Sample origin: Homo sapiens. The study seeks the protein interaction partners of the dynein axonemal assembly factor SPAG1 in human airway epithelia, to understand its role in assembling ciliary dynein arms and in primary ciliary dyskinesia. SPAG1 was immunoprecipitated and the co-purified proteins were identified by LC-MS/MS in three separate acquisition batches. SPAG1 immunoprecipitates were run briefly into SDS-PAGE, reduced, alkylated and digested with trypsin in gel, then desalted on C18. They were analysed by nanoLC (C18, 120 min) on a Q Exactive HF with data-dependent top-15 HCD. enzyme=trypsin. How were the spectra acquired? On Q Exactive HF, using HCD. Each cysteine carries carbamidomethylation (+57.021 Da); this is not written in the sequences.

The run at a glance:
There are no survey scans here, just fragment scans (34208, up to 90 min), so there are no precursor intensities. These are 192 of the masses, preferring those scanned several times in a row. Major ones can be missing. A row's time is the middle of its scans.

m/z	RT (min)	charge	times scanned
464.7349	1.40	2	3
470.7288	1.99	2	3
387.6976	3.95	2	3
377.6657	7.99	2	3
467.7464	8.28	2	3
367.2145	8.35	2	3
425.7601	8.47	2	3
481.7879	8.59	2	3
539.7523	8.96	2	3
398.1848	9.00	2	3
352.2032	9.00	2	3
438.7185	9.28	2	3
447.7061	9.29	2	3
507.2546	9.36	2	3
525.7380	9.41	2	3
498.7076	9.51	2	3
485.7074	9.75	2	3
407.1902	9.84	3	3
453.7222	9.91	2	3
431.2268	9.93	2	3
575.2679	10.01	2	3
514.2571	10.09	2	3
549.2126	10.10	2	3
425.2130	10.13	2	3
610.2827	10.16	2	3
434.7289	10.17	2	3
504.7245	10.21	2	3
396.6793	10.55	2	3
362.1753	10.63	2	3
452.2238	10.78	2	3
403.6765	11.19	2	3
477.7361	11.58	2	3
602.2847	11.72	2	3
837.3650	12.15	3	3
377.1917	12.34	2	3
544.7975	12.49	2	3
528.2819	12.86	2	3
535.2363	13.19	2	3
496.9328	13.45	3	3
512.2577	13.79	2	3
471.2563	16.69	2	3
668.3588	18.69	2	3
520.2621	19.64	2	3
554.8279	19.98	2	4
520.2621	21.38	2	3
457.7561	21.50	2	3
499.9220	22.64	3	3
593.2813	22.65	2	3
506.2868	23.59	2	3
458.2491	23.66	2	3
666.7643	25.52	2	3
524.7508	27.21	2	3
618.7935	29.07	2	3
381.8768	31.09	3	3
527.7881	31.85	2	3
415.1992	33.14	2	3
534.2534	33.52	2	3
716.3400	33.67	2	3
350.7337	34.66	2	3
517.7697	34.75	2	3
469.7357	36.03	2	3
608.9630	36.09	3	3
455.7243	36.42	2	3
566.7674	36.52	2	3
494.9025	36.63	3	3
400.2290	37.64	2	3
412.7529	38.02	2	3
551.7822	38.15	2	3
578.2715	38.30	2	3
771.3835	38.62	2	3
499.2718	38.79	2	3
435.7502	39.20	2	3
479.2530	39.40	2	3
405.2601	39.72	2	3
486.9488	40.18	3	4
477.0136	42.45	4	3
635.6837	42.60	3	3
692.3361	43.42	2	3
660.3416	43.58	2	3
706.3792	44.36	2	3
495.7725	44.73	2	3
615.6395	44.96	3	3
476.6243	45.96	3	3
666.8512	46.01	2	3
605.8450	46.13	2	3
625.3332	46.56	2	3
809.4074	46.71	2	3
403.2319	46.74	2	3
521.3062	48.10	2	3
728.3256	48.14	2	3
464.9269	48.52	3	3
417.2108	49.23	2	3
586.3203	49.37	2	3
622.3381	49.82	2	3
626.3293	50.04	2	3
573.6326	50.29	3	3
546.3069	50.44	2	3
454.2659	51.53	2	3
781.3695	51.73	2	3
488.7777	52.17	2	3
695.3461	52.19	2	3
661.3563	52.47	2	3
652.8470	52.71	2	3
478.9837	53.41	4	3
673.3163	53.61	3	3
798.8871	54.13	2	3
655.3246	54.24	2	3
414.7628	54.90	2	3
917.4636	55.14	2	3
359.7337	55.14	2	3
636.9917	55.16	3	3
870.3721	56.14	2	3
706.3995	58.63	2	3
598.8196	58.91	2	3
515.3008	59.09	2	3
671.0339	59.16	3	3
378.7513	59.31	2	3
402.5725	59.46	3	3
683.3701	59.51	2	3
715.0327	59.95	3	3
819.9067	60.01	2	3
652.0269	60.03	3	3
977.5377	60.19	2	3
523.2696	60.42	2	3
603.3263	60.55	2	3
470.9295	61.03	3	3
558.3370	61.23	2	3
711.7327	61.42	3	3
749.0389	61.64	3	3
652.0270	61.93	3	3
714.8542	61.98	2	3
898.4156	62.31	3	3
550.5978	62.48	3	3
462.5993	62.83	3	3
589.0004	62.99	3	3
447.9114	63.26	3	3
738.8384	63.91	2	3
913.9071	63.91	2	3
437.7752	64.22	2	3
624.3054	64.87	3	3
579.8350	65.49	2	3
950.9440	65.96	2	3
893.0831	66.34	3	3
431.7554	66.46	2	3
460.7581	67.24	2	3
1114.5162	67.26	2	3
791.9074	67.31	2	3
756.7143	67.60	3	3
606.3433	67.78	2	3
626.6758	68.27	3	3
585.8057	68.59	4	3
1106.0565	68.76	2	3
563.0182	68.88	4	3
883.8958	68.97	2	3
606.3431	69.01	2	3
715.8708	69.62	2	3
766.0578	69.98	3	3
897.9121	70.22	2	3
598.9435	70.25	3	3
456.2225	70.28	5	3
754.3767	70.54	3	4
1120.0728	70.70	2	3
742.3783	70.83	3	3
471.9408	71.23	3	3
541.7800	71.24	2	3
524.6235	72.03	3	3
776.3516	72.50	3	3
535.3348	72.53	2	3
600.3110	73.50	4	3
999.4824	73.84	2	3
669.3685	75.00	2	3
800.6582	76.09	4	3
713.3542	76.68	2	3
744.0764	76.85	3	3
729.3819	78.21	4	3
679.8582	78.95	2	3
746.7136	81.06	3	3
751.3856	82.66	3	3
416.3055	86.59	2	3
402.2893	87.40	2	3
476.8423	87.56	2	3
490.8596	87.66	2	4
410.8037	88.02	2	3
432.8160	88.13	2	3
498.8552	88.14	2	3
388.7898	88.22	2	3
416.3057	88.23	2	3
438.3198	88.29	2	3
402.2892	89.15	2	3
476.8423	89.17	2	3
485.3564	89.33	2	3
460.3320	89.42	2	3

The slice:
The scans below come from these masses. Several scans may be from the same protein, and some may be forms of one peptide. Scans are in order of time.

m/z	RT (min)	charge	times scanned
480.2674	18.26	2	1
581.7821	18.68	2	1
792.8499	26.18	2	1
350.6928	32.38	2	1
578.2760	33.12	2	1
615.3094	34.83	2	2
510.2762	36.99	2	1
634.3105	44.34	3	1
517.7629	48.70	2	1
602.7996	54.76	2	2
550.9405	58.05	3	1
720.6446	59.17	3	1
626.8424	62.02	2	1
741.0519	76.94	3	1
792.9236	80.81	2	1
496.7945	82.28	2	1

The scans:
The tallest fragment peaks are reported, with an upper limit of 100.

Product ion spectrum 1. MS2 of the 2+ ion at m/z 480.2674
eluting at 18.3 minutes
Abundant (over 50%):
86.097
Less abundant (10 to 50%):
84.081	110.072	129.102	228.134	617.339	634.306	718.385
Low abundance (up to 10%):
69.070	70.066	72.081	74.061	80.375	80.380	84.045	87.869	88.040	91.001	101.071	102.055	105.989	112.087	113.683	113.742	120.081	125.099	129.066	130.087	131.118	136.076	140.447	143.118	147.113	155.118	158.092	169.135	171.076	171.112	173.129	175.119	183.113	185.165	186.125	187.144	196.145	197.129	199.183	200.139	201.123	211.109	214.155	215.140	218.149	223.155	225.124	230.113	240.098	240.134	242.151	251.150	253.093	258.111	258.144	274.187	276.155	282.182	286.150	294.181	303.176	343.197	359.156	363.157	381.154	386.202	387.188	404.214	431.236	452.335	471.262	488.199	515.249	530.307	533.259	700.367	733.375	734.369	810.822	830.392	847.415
Top hit: GAITSVQQR
Chance of being right: 0.99
Lower-ranked matches: none close
Marked peaks: imm. V 72.08 | imm. T 74.06 | imm. Q-NH3 84.05 | imm. L/I 86.10 | a2 101.07 | imm. R-NH3 112.09 | b2 129.07 | y1-NH3 158.09 | y1 175.12 | IT-CO internal 187.14 | IT-H2O internal 197.13 | VQ-CO internal 200.14 | a3 214.16 | IT internal 215.14 | VQ internal 228.13 | b3 242.15 | y2-NH3 286.15 | y2 303.18 | b4 343.20 | y3 431.24 | precursor-H2O²⁺ 471.26 | y4 530.31 | y5 617.34 | y6-H2O 700.37 | y6 718.39

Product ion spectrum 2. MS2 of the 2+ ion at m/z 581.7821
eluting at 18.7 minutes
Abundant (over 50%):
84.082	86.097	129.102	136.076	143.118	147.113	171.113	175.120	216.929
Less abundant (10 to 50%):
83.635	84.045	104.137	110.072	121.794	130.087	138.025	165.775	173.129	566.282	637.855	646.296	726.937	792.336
Top hit: unassigned

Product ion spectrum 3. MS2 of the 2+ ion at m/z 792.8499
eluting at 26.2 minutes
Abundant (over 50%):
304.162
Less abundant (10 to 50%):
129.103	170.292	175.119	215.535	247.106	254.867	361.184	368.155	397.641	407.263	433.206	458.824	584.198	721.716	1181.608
Top hit: KDDDKAWEYEER selected as M+1
Chance of being right: 0.55
Lower-ranked matches: KGCFDRAMEEWR, 0.15
Another sequence also explains some of the peaks.
Marked peaks under the best match: y1 175.12 | y2 304.16 | y3 433.21

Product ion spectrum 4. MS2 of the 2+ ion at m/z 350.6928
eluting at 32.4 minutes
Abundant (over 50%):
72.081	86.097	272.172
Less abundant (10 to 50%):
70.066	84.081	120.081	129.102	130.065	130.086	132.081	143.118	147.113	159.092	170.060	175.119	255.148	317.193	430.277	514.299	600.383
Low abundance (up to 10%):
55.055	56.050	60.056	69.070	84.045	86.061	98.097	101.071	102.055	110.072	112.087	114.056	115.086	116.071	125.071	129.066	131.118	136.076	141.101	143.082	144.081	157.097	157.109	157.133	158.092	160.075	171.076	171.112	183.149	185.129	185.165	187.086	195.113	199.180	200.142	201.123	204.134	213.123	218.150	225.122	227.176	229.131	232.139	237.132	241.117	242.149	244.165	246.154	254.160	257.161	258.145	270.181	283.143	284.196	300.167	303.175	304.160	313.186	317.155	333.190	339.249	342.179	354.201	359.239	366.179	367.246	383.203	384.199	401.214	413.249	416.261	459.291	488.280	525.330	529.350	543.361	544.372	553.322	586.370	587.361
Top hit: not identified
Seems to contain ions of: VGLIAAR [z=2] - b2 157.10 | y1 175.12 | y2 246.15 | b3 270.18 | y3 317.19 | y4 430.28 | y5 543.36 | y6 600.38

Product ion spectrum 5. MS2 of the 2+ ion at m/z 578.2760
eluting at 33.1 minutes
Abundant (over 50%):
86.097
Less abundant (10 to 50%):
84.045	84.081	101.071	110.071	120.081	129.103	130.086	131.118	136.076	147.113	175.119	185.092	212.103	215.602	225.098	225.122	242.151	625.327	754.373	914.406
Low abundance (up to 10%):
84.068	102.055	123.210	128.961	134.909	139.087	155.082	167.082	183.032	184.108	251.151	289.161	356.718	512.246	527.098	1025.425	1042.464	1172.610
Top hit: LQCELYSSR
Chance of being right: 0.99
Lower-ranked matches: none close
Marked peaks: imm. E-H2O 84.05 | imm. L/I 86.10 | imm. Q 101.07 | imm. E 102.06 | imm. Y 136.08 | y1 175.12 | b2-NH3 225.12 | b2 242.15 | y4 512.25 | y5 625.33 | y6 754.37 | y7 914.41 | y8-NH3 1025.43 | y8 1042.46

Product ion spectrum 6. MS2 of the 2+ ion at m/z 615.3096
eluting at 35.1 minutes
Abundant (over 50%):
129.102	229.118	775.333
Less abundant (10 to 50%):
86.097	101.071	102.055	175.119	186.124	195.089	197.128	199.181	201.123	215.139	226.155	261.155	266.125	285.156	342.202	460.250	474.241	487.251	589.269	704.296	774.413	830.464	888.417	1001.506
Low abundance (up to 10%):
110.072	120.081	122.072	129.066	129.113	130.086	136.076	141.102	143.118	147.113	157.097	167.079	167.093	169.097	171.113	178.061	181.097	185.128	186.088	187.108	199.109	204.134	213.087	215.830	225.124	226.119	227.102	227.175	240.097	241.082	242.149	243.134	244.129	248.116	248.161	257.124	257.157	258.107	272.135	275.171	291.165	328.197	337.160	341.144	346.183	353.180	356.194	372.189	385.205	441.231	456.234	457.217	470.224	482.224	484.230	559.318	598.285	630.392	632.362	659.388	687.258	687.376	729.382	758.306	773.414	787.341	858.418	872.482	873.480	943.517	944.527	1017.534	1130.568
Top hit: unassigned

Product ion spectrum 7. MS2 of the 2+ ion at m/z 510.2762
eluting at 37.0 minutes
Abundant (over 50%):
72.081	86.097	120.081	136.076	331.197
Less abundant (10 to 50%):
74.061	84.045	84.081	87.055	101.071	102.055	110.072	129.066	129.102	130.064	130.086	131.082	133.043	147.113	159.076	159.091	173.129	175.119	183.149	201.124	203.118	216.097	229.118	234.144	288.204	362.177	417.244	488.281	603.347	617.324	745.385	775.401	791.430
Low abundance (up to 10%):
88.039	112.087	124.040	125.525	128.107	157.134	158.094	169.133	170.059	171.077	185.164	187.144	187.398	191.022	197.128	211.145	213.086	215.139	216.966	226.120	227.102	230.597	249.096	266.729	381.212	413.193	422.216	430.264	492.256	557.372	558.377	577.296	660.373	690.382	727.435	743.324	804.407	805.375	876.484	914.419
Top hit: VETLM[+15.9949]VPSK
Chance of being right: 0.99
Lower-ranked matches: none close
Marked peaks: imm. V 72.08 | imm. T 74.06 | imm. E-H2O 84.05 | imm. K-NH3 84.08 | imm. L/I 86.10 | imm. E 102.06 | y1-H2O 129.10 | y1-NH3 130.09 | y1 147.11 | a2 201.12 | b2 229.12 | y2 234.14 | y3 331.20 | y4 430.26 | y5 577.30 | y6 690.38 | y7-CH4SO 727.44 | y7 791.43
Probable co-eluting peptide: VGGHAAEYGAEALER [z=3] - y1 175.12 | y3 417.24 | b5 422.22 | y4 488.28 | y5 617.32 | y7 745.39

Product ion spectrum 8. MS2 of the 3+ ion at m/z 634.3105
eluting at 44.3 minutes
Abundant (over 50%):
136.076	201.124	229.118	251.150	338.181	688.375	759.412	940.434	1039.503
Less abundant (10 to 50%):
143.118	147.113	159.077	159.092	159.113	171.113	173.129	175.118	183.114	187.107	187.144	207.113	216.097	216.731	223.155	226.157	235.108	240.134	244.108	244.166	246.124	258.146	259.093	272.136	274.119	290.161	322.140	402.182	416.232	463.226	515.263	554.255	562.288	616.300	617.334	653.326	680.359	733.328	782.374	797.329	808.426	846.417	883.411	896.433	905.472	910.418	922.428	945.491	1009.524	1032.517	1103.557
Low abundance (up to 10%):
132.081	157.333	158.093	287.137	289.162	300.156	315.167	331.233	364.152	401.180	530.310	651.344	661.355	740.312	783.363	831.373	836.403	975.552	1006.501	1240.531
Top hit: KDNM[+15.9949]KYASWAASQINR selected as M+2
Chance of being right: 0.75
Lower-ranked matches: KDN[+0.9840]M[+15.9949]KYASWAASQINR selected as M+1, 0.20
The 1 Da shift has two readings: isotope or deamidation.
Marked peaks under the best match: imm. Y 136.08 | y1-NH3 158.09 | imm. W 159.09 | y1 175.12 | y2-NH3 272.14 | ASQ internal 287.14 | y2 289.16 | YAS internal 322.14 | y4 530.31 | y5 617.33 | y6 688.38 | y7 759.41 | y8 945.49 | y9 1032.52 | y10 1103.56

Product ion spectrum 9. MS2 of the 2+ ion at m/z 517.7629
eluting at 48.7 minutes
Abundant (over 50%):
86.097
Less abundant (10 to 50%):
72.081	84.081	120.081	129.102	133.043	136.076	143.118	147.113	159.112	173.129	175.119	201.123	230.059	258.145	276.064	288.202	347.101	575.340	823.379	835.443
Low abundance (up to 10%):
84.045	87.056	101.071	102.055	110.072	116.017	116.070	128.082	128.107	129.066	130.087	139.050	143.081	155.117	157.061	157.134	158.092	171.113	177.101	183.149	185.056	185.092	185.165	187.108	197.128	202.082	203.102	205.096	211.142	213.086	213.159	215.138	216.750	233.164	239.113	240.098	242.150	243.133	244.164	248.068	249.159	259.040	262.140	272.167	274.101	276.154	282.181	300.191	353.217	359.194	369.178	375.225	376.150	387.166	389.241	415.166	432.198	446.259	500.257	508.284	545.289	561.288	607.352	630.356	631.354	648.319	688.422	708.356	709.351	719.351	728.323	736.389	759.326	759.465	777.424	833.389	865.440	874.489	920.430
Top hit: CDAISVLEK
Chance of being right: 0.99
Lower-ranked matches: none close
Marked peaks: imm. V 72.08 | imm. E-H2O 84.05 | imm. K-NH3 84.08 | imm. L/I 86.10 | imm. E 102.06 | y1-H2O 129.10 | y1-NH3 130.09 | a1 133.04 | y1 147.11 | a2 248.07 | y2-H2O 258.15 | b2 276.06 | y2 276.15 | ISV-H2O internal 282.18 | ISV internal 300.19 | b3 347.10 | y3 389.24 | y5 575.34 | y6 688.42 | y7 759.47 | y8 874.49

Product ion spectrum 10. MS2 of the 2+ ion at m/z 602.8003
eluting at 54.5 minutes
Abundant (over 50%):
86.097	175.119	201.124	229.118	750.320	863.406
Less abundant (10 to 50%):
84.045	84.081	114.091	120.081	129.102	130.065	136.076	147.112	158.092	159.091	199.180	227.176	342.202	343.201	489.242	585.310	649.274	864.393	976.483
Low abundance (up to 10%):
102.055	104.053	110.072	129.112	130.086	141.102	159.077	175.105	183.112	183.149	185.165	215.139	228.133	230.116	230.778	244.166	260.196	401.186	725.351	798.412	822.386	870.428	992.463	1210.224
Top hit: DLLLTCAQDR
Chance of being right: 0.90
Lower-ranked matches: none close
Marked peaks: imm. Q-NH3 84.05 | imm. L/I 86.10 | y1-NH3 158.09 | y1 175.12 | LL-CO internal 199.18 | a2 201.12 | LT internal 215.14 | LL internal 227.18 | b2 229.12 | b3 342.20 | y4 489.24 | y5 649.27 | y6 750.32 | y7 863.41 | y8 976.48

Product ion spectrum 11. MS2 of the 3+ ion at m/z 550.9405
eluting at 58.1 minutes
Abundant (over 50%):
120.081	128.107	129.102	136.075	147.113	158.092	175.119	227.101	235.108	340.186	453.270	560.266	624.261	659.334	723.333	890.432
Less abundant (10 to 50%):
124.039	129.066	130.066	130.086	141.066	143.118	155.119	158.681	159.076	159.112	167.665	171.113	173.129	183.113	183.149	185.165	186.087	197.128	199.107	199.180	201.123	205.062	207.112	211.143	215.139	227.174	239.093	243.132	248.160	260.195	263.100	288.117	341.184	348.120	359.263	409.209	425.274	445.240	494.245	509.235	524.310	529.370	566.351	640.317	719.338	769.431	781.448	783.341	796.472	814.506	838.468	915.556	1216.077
Top hit: IPELLASGM[+15.9949]VDNM[+15.9949]TK
Chance of being right: 0.99
Lower-ranked matches: none close
Marked peaks: y1-H2O 129.10 | y1-NH3 130.09 | y1 147.11 | a2 183.15 | b2 211.14 | y2 248.16 | b3 340.19 | a4 425.27 | y4-CH4SO 445.24 | b4 453.27 | y4 509.24 | PELLA internal 524.31 | y5-CH4SO 560.27 | b5 566.35 | y5 624.26 | y6-CH4SO 659.33 | y6 723.33 | b8 781.45

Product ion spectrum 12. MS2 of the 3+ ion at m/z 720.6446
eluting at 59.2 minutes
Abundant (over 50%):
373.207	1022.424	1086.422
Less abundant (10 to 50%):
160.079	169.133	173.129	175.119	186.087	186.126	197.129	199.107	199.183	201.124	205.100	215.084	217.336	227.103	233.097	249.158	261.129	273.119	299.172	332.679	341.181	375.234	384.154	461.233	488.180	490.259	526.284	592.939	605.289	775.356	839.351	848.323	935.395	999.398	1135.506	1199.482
Top hit: MTVDESGQLISCSM[+15.9949]DDTVR
Chance of being right: 0.99
Lower-ranked matches: none close
Marked peaks: y1 175.12 | a2 205.10 | b2-H2O 215.08 | b2 233.10 | SGQ internal 273.12 | GQL internal 299.17 | y3 375.23 | y4 490.26 | y5 605.29 | y7-CH4SO 775.36 | y7 839.35 | y8 999.40 | y9-CH4SO 1022.42 | y9 1086.42 | y10-CH4SO 1135.51 | y10 1199.48

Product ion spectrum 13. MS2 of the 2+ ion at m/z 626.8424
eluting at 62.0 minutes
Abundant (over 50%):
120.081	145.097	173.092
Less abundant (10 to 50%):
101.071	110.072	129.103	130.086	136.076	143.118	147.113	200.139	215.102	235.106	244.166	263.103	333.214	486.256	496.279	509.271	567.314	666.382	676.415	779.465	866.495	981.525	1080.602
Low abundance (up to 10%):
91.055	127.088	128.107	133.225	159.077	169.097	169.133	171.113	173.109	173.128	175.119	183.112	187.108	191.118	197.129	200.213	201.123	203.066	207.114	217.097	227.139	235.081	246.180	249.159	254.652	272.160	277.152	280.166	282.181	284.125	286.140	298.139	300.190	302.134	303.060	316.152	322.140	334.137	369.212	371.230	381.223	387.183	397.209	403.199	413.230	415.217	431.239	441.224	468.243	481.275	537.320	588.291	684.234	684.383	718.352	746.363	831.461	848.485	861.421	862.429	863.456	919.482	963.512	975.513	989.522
Top hit: TAVDSLVAYSVK
Chance of being right: 0.99
Lower-ranked matches: none close
Marked peaks: y1-H2O 129.10 | y1-NH3 130.09 | imm. Y 136.08 | AV-CO internal 143.12 | a2 145.10 | y1 147.11 | SV-H2O internal 169.10 | AV internal 171.11 | b2 173.09 | SL-CO internal 173.13 | SL-H2O internal 183.11 | SV internal 187.11 | SL internal 201.12 | DS internal 203.07 | AY-CO internal 207.11 | VD internal 215.10 | AY internal 235.11 | a3 244.17 | y2 246.18 | b3 272.16 | SLV-H2O internal 282.18 | VDS-H2O internal 284.13 | AVD internal 286.14 | DSL-H2O internal 298.14 | SLV internal 300.19 | VDS internal 302.13 | DSL internal 316.15 | AYS internal 322.14 | y3 333.21 | SLVA internal 371.23 | b4 387.18 | VDSL internal 415.22 | y4 496.28 | y5 567.31 | y6 666.38 | y7 779.47 | y8-H2O 848.49 | y8 866.50 | y9-H2O 963.51 | y9 981.53 | y10 1080.60
Probable co-eluting peptide: FDASFFGVHPK [z=2] - b2 263.10 | b3 334.14 | y3 381.22 | y6 684.38 | y9 989.52

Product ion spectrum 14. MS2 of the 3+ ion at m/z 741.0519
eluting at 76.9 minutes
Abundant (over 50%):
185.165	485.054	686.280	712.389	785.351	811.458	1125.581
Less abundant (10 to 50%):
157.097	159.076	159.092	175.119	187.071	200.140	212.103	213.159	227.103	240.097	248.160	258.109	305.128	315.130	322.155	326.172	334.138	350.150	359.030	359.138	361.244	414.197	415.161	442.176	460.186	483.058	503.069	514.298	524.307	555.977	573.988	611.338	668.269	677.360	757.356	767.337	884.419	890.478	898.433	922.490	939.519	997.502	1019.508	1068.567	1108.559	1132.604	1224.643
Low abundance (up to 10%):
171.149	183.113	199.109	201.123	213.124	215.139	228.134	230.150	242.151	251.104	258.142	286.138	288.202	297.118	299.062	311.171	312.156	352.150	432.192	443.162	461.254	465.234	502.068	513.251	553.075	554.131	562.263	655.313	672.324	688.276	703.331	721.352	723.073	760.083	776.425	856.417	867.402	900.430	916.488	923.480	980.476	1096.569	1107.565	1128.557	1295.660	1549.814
Top hit: LVPNM[+15.9949]TPEVVGEQVTSYLTK
Chance of being right: 0.99
Lower-ranked matches: none close
Marked peaks: a2 185.17 | b2 213.16 | y2-H2O 230.15 | y2 248.16 | VGE internal 286.14 | GEQ-H2O internal 297.12 | VPN internal 311.17 | GEQ internal 315.13 | PEV internal 326.17 | TSY-H2O internal 334.14 | TSY internal 352.15 | PNM[+15.9949] internal 359.14 | y3 361.24 | VGEQ internal 414.20 | PNM[+15.9949]T internal 460.19 | y8-H2O²⁺ 461.25 | TSYL internal 465.23 | y4 524.31 | y5 611.34 | b6-NH3 655.31 | PNM[+15.9949]TPE internal 686.28 | y6 712.39 | y7 811.46 | b8 898.43 | y8-NH3 922.49 | y8 939.52 | b9-NH3 980.48 | b9 997.50 | y9 1068.57 | b10 1096.57 | y10-H2O 1107.57 | y10-NH3 1108.56 | y10 1125.58 | y11 1224.64 | y14 1549.81

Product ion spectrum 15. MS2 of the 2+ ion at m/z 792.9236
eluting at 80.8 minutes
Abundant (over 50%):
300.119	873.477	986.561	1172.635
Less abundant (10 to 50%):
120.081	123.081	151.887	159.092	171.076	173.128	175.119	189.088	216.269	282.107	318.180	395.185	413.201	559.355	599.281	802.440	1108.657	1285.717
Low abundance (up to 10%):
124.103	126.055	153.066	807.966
Top hit: [+42.0106]-EQLWLANEGLITR
Chance of being right: 0.75
Lower-ranked matches: none close
Marked peaks: imm. W 159.09 | y1 175.12 | b2-H2O 282.11 | b2 300.12 | b3 413.20 | y5 559.36 | b4 599.28 | y7 802.44 | y8 873.48 | y9 986.56 | y10 1172.64 | y11 1285.72

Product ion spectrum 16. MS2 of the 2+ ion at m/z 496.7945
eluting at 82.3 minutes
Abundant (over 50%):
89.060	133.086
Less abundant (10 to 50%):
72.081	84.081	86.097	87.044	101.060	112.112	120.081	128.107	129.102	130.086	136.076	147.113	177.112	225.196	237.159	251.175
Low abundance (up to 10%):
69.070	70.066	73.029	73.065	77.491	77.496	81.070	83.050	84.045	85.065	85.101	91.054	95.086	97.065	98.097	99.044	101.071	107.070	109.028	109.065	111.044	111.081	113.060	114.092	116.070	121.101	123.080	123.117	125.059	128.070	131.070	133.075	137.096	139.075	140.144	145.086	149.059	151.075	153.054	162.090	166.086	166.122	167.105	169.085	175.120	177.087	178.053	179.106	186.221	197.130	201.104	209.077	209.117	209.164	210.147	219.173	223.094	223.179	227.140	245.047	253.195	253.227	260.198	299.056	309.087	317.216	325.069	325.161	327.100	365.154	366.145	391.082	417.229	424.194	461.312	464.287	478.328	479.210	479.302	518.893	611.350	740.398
Top hit: unidentified

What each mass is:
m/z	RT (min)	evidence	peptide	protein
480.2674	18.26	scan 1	GAITSVQQR	ETF1
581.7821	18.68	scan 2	no label	-
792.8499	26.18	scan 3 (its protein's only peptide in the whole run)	KDDDKAWEYEER selected as M+1 (uncertain)	NIPBL, if the peptide is right (rests on one peptide)
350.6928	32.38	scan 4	no label	-
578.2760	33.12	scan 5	LQCELYSSR	DIP2B
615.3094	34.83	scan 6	no label	-
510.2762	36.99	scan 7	VETLM[+15.9949]VPSK	KTN1
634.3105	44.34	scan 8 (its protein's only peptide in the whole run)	KDNM[+15.9949]KYASWAASQINR selected as M+2 (uncertain)	EMC2 (rests on one peptide)
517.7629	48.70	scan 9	CDAISVLEK	DYNC1LI1
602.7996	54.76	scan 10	DLLLTCAQDR	EML4
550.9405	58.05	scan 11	IPELLASGM[+15.9949]VDNM[+15.9949]TK	SERPINB1
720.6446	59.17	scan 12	MTVDESGQLISCSM[+15.9949]DDTVR	WDR1
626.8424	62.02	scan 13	TAVDSLVAYSVK	CKAP4
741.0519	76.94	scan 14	LVPNM[+15.9949]TPEVVGEQVTSYLTK	CNDP2
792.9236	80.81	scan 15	[+42.0106]-EQLWLANEGLITR (uncertain)	IQGAP1, if the peptide is right
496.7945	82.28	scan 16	no label	-